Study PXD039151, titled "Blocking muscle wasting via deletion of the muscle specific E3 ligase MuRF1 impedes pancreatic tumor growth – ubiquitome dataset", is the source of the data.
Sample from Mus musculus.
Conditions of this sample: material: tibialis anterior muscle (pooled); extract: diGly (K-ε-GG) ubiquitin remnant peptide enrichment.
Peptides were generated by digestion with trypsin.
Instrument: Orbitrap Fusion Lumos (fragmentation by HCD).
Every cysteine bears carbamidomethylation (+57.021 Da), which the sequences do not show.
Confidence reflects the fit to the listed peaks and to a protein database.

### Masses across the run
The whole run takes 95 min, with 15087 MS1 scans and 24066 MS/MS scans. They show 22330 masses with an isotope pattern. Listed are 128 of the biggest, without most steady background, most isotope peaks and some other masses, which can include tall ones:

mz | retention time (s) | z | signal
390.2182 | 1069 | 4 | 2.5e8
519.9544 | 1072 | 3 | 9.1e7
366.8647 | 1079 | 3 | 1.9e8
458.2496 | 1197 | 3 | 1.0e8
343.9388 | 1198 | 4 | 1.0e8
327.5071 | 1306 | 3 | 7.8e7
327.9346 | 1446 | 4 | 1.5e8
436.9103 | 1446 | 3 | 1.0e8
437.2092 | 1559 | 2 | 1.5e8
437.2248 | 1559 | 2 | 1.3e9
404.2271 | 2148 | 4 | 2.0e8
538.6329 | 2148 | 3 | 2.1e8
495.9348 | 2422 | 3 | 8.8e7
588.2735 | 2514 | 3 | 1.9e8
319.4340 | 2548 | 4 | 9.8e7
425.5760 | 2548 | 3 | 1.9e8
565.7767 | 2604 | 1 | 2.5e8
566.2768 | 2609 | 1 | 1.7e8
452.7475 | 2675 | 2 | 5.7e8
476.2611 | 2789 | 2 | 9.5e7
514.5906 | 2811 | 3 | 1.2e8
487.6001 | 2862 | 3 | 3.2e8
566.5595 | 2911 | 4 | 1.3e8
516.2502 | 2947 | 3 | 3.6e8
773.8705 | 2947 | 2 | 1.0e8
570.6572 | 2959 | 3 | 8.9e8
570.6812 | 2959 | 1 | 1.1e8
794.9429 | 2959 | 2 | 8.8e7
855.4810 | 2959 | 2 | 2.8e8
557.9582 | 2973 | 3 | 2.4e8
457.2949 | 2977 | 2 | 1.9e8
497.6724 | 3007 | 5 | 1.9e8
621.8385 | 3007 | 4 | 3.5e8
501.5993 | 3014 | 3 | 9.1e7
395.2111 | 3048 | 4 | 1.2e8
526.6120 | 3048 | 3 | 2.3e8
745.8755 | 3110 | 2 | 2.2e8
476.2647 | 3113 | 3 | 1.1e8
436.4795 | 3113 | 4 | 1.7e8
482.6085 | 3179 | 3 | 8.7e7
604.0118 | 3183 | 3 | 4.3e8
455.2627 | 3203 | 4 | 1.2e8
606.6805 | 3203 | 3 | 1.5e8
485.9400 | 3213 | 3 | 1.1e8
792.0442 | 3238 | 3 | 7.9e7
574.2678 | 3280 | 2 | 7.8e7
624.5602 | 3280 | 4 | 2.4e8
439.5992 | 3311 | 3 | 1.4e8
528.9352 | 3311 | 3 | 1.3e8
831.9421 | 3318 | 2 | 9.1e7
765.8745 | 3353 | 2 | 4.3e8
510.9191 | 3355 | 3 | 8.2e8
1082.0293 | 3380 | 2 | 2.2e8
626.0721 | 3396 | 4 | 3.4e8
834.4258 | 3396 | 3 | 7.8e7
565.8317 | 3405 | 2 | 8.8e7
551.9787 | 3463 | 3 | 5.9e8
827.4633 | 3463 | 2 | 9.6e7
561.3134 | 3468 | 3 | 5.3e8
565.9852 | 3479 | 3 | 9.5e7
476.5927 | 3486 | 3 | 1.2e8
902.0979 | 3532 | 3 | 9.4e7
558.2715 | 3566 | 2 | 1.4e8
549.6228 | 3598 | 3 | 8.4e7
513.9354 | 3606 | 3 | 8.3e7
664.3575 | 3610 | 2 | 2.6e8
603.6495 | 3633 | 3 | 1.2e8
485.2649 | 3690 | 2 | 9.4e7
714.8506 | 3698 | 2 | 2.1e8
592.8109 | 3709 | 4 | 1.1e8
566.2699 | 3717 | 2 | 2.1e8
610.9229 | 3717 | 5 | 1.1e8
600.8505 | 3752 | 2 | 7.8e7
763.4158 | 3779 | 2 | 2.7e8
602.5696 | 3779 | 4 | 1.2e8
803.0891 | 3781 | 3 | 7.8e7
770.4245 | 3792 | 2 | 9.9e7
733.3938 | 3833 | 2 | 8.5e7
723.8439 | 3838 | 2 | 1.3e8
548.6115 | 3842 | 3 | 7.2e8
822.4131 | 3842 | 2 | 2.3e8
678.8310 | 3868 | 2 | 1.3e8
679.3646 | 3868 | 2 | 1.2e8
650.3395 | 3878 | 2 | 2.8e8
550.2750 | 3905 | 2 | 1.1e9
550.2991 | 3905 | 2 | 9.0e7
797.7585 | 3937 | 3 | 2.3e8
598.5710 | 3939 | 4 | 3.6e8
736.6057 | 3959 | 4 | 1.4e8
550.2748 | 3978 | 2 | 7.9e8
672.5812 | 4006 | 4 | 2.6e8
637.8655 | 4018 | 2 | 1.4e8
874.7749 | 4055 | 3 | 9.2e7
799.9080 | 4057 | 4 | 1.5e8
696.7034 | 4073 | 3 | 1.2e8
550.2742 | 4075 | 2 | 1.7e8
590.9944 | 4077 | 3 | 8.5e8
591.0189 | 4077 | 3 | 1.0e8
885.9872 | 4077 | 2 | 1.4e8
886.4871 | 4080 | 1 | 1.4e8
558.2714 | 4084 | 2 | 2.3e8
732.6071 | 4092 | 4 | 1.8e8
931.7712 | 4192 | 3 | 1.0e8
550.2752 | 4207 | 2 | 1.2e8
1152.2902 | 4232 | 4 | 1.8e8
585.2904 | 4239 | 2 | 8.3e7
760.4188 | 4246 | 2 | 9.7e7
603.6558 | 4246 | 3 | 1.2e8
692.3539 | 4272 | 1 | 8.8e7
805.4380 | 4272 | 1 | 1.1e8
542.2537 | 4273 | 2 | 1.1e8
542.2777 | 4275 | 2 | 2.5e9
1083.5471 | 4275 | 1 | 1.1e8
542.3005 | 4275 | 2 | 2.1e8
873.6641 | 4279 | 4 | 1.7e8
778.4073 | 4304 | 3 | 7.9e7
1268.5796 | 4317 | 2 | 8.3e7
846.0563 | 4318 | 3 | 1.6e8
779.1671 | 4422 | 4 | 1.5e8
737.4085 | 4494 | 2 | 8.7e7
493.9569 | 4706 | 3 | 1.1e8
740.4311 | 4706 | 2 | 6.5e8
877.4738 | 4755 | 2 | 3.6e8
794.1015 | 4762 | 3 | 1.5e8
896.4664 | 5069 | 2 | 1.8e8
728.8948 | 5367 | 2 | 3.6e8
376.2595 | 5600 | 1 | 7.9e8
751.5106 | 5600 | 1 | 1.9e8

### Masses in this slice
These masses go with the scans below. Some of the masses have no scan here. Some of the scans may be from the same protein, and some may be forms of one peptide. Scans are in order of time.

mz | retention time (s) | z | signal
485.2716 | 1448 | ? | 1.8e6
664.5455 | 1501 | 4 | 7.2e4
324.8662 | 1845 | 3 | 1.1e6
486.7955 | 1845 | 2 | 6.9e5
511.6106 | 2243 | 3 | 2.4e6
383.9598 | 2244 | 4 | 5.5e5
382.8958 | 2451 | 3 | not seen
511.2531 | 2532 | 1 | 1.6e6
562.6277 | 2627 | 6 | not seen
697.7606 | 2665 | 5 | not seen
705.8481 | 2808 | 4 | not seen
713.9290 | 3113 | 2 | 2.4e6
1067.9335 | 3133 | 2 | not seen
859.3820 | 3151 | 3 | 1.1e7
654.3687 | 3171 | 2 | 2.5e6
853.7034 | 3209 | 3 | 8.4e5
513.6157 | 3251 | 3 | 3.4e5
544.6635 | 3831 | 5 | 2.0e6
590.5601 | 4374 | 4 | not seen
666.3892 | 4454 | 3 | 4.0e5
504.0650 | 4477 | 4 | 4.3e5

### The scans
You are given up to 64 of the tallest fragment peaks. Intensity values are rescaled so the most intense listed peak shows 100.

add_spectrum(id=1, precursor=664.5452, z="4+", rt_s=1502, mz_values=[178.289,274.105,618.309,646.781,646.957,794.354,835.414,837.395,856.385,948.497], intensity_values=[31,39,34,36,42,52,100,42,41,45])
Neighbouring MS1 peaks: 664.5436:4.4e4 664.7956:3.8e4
Assignment: SGENEAQKEDSEDTGELSESQEKK picked at isotope +1, probability 0.90
What each peak is: y7 at 835.414; y21^3 at 794.354; y8 at 948.497; y17^3 at 646.957; y23^3 at 856.385; b3 at 274.105; y11^2 at 618.309

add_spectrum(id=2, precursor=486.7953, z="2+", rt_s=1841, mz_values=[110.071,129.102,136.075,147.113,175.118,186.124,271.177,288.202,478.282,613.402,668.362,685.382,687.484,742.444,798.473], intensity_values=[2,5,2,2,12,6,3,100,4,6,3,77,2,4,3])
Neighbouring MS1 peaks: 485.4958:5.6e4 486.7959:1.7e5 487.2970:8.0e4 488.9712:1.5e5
Assignment: GKIALSDIR, probability 0.90
What each peak is: y2 at 288.202; b7 at 685.382; y1 at 175.118; b2 at 186.124; prec-NH3^2 at 478.282; b8 at 798.473; y2-NH3 at 271.177; b7-NH3 at 668.362

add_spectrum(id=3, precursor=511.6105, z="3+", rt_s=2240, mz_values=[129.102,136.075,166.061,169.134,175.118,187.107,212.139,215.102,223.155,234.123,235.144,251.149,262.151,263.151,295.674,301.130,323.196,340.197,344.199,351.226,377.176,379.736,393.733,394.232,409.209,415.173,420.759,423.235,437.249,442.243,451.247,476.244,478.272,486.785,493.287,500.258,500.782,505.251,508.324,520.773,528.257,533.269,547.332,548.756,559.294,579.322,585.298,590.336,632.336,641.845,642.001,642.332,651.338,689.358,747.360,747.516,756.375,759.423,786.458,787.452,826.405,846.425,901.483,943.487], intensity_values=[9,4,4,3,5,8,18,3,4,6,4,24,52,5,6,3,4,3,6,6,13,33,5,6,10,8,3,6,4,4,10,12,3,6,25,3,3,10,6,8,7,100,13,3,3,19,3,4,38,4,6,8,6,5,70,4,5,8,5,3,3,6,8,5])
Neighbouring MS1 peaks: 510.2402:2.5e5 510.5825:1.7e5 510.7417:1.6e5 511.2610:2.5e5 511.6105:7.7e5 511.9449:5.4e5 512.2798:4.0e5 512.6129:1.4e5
Assignment: LHK[GG]PPVDVGVDSR, probability 0.99
What each peak is: y5 at 533.269; y7 at 747.360; y2 at 262.151; y6 at 632.336; b3 at 493.287; b2 at 251.149; y3 at 377.176; y4 at 476.244; b7^2 at 451.247; int(PPVD) at 409.209; b7 at 901.483; int(VD-CO) at 187.107; y10^2 at 520.773; b4^2 at 295.674; b5^2 at 344.199; y8 at 846.425; y9 at 943.487; b6 at 786.458; b6^2 at 393.733; y1 at 175.118; b4 at 590.336; b7-H2O^2 at 442.243; a2 at 223.155; int(K[GG]PP) at 437.249; y11^2 at 641.845; int(VD) at 215.102; int(K[GG]P) at 340.197; b8^2 at 500.782

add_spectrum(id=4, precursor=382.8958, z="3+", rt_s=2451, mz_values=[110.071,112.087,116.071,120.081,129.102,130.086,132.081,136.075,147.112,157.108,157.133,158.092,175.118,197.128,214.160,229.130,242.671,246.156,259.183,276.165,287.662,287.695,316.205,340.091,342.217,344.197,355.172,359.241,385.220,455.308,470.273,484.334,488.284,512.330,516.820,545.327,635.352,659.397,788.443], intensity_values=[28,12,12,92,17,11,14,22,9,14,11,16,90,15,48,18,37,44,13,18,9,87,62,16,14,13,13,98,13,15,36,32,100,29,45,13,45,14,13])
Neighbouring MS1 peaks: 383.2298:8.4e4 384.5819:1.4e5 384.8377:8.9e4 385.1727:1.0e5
Assignment: RK[GG]LFELAR, probability 0.99
What each peak is: y4 at 488.284; y3 at 359.241; imm F at 120.081; y1 at 175.118; y5 at 635.352; y2 at 246.156; y4-H2O at 470.273; a3 at 484.334; b3 at 512.330; y2-NH3 at 229.130; y1-NH3 at 158.092; y3-NH3 at 342.217; y1-H2O at 157.108; b4 at 659.397; b5 at 788.443; imm R-NH3 at 112.087

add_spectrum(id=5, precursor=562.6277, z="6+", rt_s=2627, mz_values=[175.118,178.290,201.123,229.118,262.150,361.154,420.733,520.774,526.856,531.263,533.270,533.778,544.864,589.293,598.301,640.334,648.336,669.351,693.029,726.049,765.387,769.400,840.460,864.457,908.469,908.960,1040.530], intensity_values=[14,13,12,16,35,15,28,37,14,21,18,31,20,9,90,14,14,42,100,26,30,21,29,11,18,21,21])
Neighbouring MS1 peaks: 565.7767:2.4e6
Compared with scan 3, the neutral mass is about 1837.91 Da heavier. Recurring here: scan 3's y1, y2, y5 and y10^2.
Assignment: KRPEVTEPEEVASEEK[GG]LHKPPVDVGVDSR, probability 0.60 or KRPEVTEPEEVASEEKLHK[GG]PPVDVGVDSR, probability 0.30
The fragments leave the site open.
What each peak is (first sequence): y18^3 at 693.029; b10^2 at 598.301; y17^3 at 669.351; y10^2 at 520.774; y2 at 262.150; b9^2 at 533.778; b7 at 840.460; b7^2 at 420.733; y19^3 at 726.049; y10 at 1040.530; y5 at 533.270; int(EV) at 229.118; y1 at 175.118; y16^3 at 640.334; int(VT) at 201.123; b10-H2O^2 at 589.293

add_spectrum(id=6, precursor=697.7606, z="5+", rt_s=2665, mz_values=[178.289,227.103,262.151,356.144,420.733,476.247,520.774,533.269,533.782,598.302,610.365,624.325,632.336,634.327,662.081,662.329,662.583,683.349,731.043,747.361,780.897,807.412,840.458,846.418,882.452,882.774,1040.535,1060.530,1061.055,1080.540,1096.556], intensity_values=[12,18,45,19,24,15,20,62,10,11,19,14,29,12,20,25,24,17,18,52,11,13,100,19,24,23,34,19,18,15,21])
Assignment: KRPEVTEPEEVASEEK[GG]LHK[GG]PPVDVGVDSR, probability 0.40
What each peak is: b7 at 840.458; y5 at 533.269; y7 at 747.361; y2 at 262.151; y10 at 1040.535; y6 at 632.336; b7^2 at 420.733; y22^3 at 882.452; y10^2 at 520.774; int(EPE) at 356.144; b5 at 610.365; y17^2 at 1060.530; int(PE) at 227.103; y18^3 at 731.043; b12^2 at 683.349; y4 at 476.247; b10^2 at 598.302; b9^2 at 533.782

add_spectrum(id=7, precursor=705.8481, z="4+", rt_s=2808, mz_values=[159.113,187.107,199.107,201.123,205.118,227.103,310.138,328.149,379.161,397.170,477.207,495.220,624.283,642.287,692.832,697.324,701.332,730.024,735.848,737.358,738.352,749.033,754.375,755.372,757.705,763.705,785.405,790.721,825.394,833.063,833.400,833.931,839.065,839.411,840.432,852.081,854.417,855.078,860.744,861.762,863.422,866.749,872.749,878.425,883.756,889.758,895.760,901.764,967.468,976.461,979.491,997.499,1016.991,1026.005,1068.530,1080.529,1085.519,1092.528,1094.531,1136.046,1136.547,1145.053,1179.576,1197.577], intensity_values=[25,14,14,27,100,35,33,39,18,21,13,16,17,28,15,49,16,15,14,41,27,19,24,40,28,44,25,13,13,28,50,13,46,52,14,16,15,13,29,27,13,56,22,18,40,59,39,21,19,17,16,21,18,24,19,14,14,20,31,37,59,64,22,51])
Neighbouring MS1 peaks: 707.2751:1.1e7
Assignment: EVEHFLK[GG]AEPEKN[Deamidated]GEVVHTPETSV, probability 0.90
What each peak is: y2 at 205.118; b19^2 at 1145.053; y11-H2O at 1136.547; b9 at 1197.577; b21^3 at 839.065; b19^3 at 763.705; b6-H2O at 737.358; b6 at 755.372; int(TPE) at 328.149; b19-H2O^2 at 1136.046; int(EP) at 227.103; int(TPE-H2O) at 310.138; b18^2 at 1094.531; b5 at 642.287; a2 at 201.123; b17^2 at 1026.005; b22^3 at 872.749; b9-H2O at 1179.576; b23^3 at 901.764; b7 at 997.499; b8 at 1068.530; b16-H2O^2 at 967.468; b17-H2O^2 at 1016.991; b16^2 at 976.461; b5-H2O at 624.283; b4 at 495.220; b7-H2O at 979.491; prec-H2O^4 at 701.332; b18^3 at 730.024; b18-H2O^2 at 1085.519; int(TP) at 199.107; y2-H2O at 187.107; b4-H2O at 477.207; b13-NH3^2 at 825.394

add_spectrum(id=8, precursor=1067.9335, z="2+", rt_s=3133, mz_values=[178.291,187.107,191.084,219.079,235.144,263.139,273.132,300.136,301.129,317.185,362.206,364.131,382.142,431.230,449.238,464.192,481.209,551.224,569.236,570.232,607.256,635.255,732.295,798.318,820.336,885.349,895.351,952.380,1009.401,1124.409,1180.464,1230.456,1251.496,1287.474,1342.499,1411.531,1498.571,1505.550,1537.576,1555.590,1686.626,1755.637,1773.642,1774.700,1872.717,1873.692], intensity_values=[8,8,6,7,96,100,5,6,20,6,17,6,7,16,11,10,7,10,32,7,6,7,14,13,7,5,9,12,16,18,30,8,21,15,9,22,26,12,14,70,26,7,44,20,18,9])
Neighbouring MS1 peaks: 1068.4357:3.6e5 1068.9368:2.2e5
Assignment: YVVSMGSCANGGGYYHYSY, probability 0.99
What each peak is: b2 at 263.139; a2 at 235.144; y14 at 1555.590; y16 at 1773.642; y4 at 569.236; y10 at 1180.464; y13 at 1498.571; y15 at 1686.626; y12 at 1411.531; y11 at 1251.496; int(YH) at 301.129; y17 at 1872.717; b3 at 362.206; y8 at 1009.401; b4-H2O at 431.230; y5 at 732.295; y14-H2O at 1537.576; y7 at 952.380; b4 at 449.238; y4-H2O at 551.224; int(YYH) at 464.192; y6 at 895.351; int(VS) at 187.107; y16-H2O at 1755.637; int(SM) at 219.079; int(SM-CO) at 191.084; int(YH-CO) at 273.132

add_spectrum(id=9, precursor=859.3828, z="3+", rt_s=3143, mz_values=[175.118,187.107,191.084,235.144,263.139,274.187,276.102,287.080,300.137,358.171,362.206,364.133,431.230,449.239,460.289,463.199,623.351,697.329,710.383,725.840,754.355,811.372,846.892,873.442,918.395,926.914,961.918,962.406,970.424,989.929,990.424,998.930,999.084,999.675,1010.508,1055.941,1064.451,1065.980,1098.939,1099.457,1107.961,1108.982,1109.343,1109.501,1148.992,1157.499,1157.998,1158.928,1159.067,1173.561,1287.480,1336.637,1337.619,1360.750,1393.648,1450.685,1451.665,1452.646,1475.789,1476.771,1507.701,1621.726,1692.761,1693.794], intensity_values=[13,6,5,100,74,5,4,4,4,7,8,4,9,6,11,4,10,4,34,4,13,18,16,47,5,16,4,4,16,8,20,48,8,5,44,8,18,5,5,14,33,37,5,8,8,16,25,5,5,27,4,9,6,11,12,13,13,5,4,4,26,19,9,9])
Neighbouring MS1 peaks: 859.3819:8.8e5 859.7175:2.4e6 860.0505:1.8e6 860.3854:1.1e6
Relative to scan 8, the neutral mass is about 441.27 Da heavier. Recurring here: that scan's b2, b3 and b4. Moved by the same mass: scan 8's y4 to 1010.508 (y8 here), y5 to 1173.561 (y9 here), y6 to 1336.637 (y10 here), y7 to 1393.648 (y11 here), y8 to 1450.685 (y12 here).
Assignment: YVVSMGSCANGGGYYHYSYSVVR, probability 0.99
What each peak is: a2 at 235.144; b2 at 263.139; y18^2 at 998.930; y7 at 873.442; y8 at 1010.508; y6 at 710.383; y20^2 at 1107.961; y9 at 1173.561; y13 at 1507.701; y21^2 iso1 at 1157.998; y18-NH3^2 at 990.424; y14 at 1621.726; y19^2 at 1064.451; y14^2 at 811.372; y17^2 at 970.424; y16^2 at 926.914; y15^2 at 846.892; y21^2 at 1157.499; y20-NH3^2 at 1099.457; y13^2 at 754.355; y12 at 1450.685; y1 at 175.118; y11 at 1393.648; y4 at 460.289; y5 at 623.351; y15 at 1692.761; y10 at 1336.637; b4-H2O at 431.230; b3 at 362.206; y19-NH3^2 at 1055.941; y18-H2O^2 at 989.929; y21-NH3^2 at 1148.992; int(VS) at 187.107; b4 at 449.239; y16-NH3^2 at 918.395; y2 at 274.187; y17-NH3^2 at 961.918; y12^2 at 725.840; int(SMG) at 276.102; y11^2 at 697.329

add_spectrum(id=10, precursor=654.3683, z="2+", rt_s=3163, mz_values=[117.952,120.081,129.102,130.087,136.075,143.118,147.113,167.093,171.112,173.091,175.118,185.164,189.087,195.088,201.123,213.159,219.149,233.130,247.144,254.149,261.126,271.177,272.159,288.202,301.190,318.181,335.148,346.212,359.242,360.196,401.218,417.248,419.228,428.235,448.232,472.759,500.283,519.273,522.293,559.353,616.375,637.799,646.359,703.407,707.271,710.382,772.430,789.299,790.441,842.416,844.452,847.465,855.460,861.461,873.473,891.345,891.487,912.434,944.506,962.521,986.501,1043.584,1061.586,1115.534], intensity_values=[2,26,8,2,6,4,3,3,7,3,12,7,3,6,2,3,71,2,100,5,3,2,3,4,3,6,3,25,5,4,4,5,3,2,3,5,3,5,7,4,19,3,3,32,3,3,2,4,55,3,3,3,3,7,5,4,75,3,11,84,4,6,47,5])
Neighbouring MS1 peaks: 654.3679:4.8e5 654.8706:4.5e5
Assignment: VFVATSSGSIAIR, probability 0.99
What each peak is: b2 at 247.144; y10 at 962.521; y9 at 891.487; a2 at 219.149; y8 at 790.441; y11 at 1061.586; y7 at 703.407; imm F at 120.081; b3 at 346.212; y6 at 616.375; y1 at 175.118; y10-H2O at 944.506; y11-H2O^2 at 522.293; int(VA) at 171.112; int(FVA) at 318.181; y11-H2O at 1043.584; y9-H2O at 873.473; y10-H2O^2 at 472.759; int(VAT-H2O) at 254.149; b4 at 417.248; y3 at 359.242; y5 at 559.353; y2 at 288.202; int(VA-CO) at 143.118; int(FVAT) at 419.228; int(TS) at 189.087; int(VAT) at 272.159; b5-H2O at 500.283; int(AT) at 173.091; y2-NH3 at 271.177; int(SI) at 201.123; y8-H2O at 772.430

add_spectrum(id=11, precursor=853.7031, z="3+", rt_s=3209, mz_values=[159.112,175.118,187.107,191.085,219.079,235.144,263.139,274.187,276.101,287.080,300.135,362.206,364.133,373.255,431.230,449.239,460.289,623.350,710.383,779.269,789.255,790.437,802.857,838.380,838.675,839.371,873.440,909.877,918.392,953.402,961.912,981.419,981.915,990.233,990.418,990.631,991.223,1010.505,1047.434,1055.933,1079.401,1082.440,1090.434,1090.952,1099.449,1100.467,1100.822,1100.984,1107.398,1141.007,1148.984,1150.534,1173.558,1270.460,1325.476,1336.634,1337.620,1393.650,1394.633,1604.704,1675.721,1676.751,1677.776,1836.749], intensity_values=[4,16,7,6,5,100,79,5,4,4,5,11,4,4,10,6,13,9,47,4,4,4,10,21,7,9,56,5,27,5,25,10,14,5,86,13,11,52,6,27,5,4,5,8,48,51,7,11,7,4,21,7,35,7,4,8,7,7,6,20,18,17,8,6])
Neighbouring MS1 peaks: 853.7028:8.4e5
Relative to scan 9, the neutral mass is about 17.04 Da lighter. Recurring here: that scan's y4, y5, y6, y7, y8, y9, y10 and y11. Moved by the same mass, divided by the ion's charge: that scan's y14 to 1604.704, y14^2 to 802.857, y15 to 1675.721, y15^2 to 838.380, y16^2 to 918.392.
Assignment: YVVSMGSCAN[Ammonia-loss]GGGYYHYSYSVVR, probability 0.70
What each peak is: a2 at 235.144; y18^2 at 990.418; b2 at 263.139; y7 at 873.440; y8 at 1010.505; y20^2 at 1099.449; y6 at 710.383; y9 at 1173.558; y19^2 at 1055.933; y16^2 at 918.392; y17^2 at 961.912; y15^2 at 838.380; y21^2 at 1148.984; y14 at 1604.704; y15 at 1675.721; y1 at 175.118; y18-NH3^2 at 981.915; y4 at 460.289; b3 at 362.206; y18-H2O^2 at 981.419; y14^2 at 802.857; b4-H2O at 431.230; y5 at 623.350; y10 at 1336.634; y20-NH3^2 at 1090.952; int(VS) at 187.107; y11 at 1393.650; b4 at 449.239; y19-NH3^2 at 1047.434; int(SM-CO) at 191.085; y20-H2O^2 at 1090.434; y2 at 274.187; y17-NH3^2 at 953.402; y16-NH3^2 at 909.877; int(SM) at 219.079; y3 at 373.255; int(SMG) at 276.101; int(VS-CO) at 159.112

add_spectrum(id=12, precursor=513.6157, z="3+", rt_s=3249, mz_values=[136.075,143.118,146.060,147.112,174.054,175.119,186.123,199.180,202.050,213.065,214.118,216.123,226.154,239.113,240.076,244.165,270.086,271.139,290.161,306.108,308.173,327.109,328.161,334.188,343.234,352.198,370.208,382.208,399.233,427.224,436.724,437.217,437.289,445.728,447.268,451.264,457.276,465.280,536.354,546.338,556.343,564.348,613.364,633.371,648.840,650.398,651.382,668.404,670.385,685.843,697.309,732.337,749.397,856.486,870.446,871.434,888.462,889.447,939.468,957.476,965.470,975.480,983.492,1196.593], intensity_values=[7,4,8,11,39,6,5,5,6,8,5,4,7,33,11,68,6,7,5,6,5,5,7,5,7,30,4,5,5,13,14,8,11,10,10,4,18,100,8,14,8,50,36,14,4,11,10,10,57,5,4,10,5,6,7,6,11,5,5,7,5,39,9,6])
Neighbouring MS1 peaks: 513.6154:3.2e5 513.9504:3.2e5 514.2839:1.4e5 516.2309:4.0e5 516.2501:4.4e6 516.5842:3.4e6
Assignment: HTIIVSW[Dioxidation]GGVNVPK, probability 0.90
What each peak is: b4 at 465.280; y2 at 244.165; y7 at 670.385; b5 at 564.348; y9 at 975.480; y6 at 613.364; b2 at 239.113; b3 at 352.198; y4 at 457.276; b6-H2O at 633.371; b5-H2O at 546.338; y8 at 888.462; y1 at 147.112; b6 at 651.382; b4-H2O at 447.268; b9 at 983.492; a5 at 536.354; y5 at 556.343; y2-H2O at 226.154; y3 at 343.234; y9-H2O at 957.476; int(GVN) at 271.139; int(GGVN) at 328.161; y8-NH3 at 871.434; int(SW[Dioxidation]) at 306.108; b11 at 1196.593; b9-H2O at 965.470; b3-H2O at 334.188; int(VN) at 214.118; int(VN-CO) at 186.123; int(GVNV) at 370.208

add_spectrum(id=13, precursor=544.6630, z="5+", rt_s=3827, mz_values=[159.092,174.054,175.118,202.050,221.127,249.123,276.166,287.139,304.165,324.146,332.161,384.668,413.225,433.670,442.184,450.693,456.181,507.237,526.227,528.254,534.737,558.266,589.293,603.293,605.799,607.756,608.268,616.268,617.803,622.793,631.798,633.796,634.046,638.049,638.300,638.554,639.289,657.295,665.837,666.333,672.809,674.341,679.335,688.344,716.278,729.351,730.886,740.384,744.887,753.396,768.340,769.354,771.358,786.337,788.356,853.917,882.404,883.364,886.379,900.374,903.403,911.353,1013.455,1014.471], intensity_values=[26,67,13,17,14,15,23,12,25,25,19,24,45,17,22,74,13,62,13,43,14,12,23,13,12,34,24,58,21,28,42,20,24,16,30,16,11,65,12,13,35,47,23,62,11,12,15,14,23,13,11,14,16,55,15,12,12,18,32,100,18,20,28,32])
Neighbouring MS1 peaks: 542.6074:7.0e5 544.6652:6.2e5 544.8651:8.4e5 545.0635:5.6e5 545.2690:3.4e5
Assignment: LNFLESK[GG]FSLHEM[Oxidation]LNEM[Oxidation]SEFK, probability 0.60
What each peak is: y7 at 900.374; y7^2 at 450.693; y5 at 657.295; y8^2 at 507.237; b16^3 at 688.344; y6 at 786.337; y8 at 1013.455; y6-H2O^2 at 384.668; y7-NH3^2 at 442.184; y7-NH3 at 883.364; b13^2 at 853.917; y5-H2O at 639.289

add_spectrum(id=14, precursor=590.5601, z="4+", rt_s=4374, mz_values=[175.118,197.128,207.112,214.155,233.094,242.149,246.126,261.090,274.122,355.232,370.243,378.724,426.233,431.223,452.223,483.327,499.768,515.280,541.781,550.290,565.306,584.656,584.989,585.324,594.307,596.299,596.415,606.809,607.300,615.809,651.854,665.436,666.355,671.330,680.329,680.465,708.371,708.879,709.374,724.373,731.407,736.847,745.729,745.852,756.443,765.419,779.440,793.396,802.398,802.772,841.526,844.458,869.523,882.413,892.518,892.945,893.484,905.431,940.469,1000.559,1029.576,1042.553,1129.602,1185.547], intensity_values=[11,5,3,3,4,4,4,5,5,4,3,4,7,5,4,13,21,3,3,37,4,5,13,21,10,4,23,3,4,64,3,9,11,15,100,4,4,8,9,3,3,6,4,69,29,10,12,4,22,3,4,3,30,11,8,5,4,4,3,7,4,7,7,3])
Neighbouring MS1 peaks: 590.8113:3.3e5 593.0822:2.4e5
Assignment: KIQLLCLMEMTFTRPANHR, probability 0.99
What each peak is: y11^2 at 680.329; y12^2 at 745.852; y10^2 at 615.809; y9^2 at 550.290; b7 at 869.523; b6 at 756.443; b5 at 596.415; y13^2 at 802.398; y8^2 at 499.768; y11-H2O^2 at 671.330; b4 at 483.327; y1 at 175.118; y14^2 at 882.413; y5 at 594.307; y7^2 at 426.233; b9 at 1129.602; b8 at 1000.559; y12-H2O^2 at 736.847; int(ME) at 261.090; int(LC) at 274.122; a7 at 841.526; y13-H2O^2 at 793.396; int(IQ) at 242.149; int(LC-CO) at 246.126; int(IQL) at 355.232; int(MT) at 233.094; b9^2 at 565.306; b6^2 at 378.724; y10-NH3^2 at 607.300; int(IQ-CO) at 214.155; y10-H2O^2 at 606.809; y9-NH3^2 at 541.781; b3 at 370.243

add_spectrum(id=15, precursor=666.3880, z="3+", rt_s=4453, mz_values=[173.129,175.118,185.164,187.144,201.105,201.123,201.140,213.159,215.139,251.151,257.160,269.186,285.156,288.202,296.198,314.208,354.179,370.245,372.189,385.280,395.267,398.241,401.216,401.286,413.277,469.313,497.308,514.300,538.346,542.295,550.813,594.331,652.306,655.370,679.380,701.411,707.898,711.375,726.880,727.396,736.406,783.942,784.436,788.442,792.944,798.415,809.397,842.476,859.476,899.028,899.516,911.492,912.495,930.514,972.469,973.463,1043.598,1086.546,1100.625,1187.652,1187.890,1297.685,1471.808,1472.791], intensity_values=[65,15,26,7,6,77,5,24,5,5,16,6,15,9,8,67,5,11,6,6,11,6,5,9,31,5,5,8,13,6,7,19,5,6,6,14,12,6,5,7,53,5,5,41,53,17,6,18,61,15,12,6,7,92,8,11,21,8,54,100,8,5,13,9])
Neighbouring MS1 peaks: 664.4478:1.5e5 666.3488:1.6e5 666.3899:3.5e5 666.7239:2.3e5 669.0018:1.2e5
Assignment: TVIVLGGGISGLAASYHLIR, probability 0.99
What each peak is: y11 at 1187.652; y8 at 930.514; b2 at 201.123; b3 at 314.208; a2 at 173.129; y7 at 859.476; y10 at 1100.625; y16^2 at 792.944; y15^2 at 736.406; y6 at 788.442; b4 at 413.277; int(VI-CO) at 185.164; int(VI) at 213.159; y9 at 1043.598; y11^2 at 594.331; y17^2 at 842.476; int(LGGG) at 285.156; y18^2 at 899.028; y1 at 175.118; y5 at 701.411; y15 at 1471.808; y4 at 538.346; y14^2 at 707.898; b4-H2O at 395.267; y3 at 401.286; y2 at 288.202; b3-H2O at 296.198; y10^2 at 550.813; y15-H2O^2 at 727.396; y8-H2O at 912.495; a4 at 385.280; y13^2 at 679.380; y10-NH3^2 at 542.295; y16-NH3^2 at 784.436; y16-H2O^2 at 783.942; int(HL) at 251.151

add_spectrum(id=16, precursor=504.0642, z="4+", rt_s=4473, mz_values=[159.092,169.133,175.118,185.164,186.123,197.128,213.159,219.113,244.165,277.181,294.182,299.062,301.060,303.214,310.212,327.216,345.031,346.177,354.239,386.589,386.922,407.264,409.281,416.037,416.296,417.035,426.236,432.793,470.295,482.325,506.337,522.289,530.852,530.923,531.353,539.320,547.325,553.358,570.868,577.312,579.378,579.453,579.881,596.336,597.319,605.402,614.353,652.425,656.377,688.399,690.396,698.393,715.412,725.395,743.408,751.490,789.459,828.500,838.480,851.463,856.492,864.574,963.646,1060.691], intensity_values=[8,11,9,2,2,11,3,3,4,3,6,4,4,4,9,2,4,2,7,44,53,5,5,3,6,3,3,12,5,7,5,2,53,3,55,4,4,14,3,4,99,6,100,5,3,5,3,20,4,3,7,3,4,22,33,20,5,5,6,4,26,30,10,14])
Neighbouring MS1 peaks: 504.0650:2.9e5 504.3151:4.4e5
Assignment: KLDLWSLPPVLVVHLKR, probability 0.99
What each peak is: y10^2 iso1 at 579.881; y10^2 at 579.378; y9^2 iso1 at 531.353; y10^3 iso1 at 386.922; y9^2 at 530.852; y10^3 at 386.589; b6 at 743.408; y7 at 864.574; b7 at 856.492; b6-H2O at 725.395; y6 at 751.490; y5 at 652.425; y4 at 553.358; y9 at 1060.691; y7^2 at 432.793; int(PV-CO) at 169.133; int(PV) at 197.128; y8 at 963.646; y1 at 175.118; int(PVL) at 310.212; imm W at 159.092; y8^2 at 482.325; y9^3 at 354.239; y3 at 416.296; b7-H2O at 838.480; int(PPV) at 294.182; b4 at 470.295; int(PVLV) at 409.281; a7 at 828.500; int(LPPV) at 407.264; int(PPVLV) at 506.337; int(PPVLVV) at 605.402; b5 at 656.377; y2 at 303.214; a6 at 715.412; y10-NH3^2 at 570.868; int(VL) at 213.159; y4^2 at 277.181; int(VL-CO) at 185.164

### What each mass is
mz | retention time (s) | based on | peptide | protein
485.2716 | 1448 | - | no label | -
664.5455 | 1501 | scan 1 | SGENEAQKEDSEDTGELSESQEKK picked at isotope +1 | Sh3bgr
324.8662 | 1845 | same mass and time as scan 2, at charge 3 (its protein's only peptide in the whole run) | GKIALSDIR | Rtkn2 (rests on one peptide)
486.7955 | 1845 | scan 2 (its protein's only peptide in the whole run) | GKIALSDIR | Rtkn2 (rests on one peptide)
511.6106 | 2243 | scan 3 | LHK[GG]PPVDVGVDSR | Slc16a3
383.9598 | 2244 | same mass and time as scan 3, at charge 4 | LHK[GG]PPVDVGVDSR | Slc16a3
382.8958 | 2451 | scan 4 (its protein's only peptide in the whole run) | RK[GG]LFELAR | Cuedc1 (rests on one peptide)
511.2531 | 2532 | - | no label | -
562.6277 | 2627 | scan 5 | KRPEVTEPEEVASEEK[GG]LHKPPVDVGVDSR (site uncertain) | Slc16a3
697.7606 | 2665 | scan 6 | KRPEVTEPEEVASEEK[GG]LHK[GG]PPVDVGVDSR (only a guess) | Slc16a3, if the peptide is right
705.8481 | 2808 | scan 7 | EVEHFLK[GG]AEPEKN[Deamidated]GEVVHTPETSV | Slc16a3
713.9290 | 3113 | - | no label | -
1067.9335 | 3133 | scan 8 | YVVSMGSCANGGGYYHYSY | Ndufs7
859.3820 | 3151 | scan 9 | YVVSMGSCANGGGYYHYSYSVVR | Ndufs7
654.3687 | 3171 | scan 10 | VFVATSSGSIAIR | Sh3bgr
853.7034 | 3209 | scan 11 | YVVSMGSCAN[Ammonia-loss]GGGYYHYSYSVVR (uncertain) | Ndufs7, if the peptide is right
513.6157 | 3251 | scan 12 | HTIIVSW[Dioxidation]GGVNVPK | Flnc
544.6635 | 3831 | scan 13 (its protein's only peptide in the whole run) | LNFLESK[GG]FSLHEM[Oxidation]LNEM[Oxidation]SEFK (uncertain) | Ampd3, if the peptide is right (rests on one peptide)
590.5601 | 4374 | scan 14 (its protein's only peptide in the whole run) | KIQLLCLMEMTFTRPANHR | Psmd13 (rests on one peptide)
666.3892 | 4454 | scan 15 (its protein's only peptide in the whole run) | TVIVLGGGISGLAASYHLIR | Ppox (rests on one peptide)
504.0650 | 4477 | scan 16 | KLDLWSLPPVLVVHLKR | Usp15

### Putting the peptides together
- Scans 1 and 10: 2 peptides of SH3 domain-binding glutamic acid-rich protein (Sh3bgr, Q9WUZ7). These scans cover residues 5-17 and 136-159 of its 214 residues.
- Scans 3, 5 and 7: 3 peptides of Monocarboxylate transporter 4 (Slc16a3, P57787). These scans cover residues 418-470 of its 470 residues. Scan 6 may belong here too.
- Scans 8 and 9: 2 peptides of NADH dehydrogenase [ubiquinone] iron-sulfur protein 7, mitochondrial (Ndufs7, Q9DC70). These scans cover residues 157-179 of its 224 residues. Scan 11 may belong here too.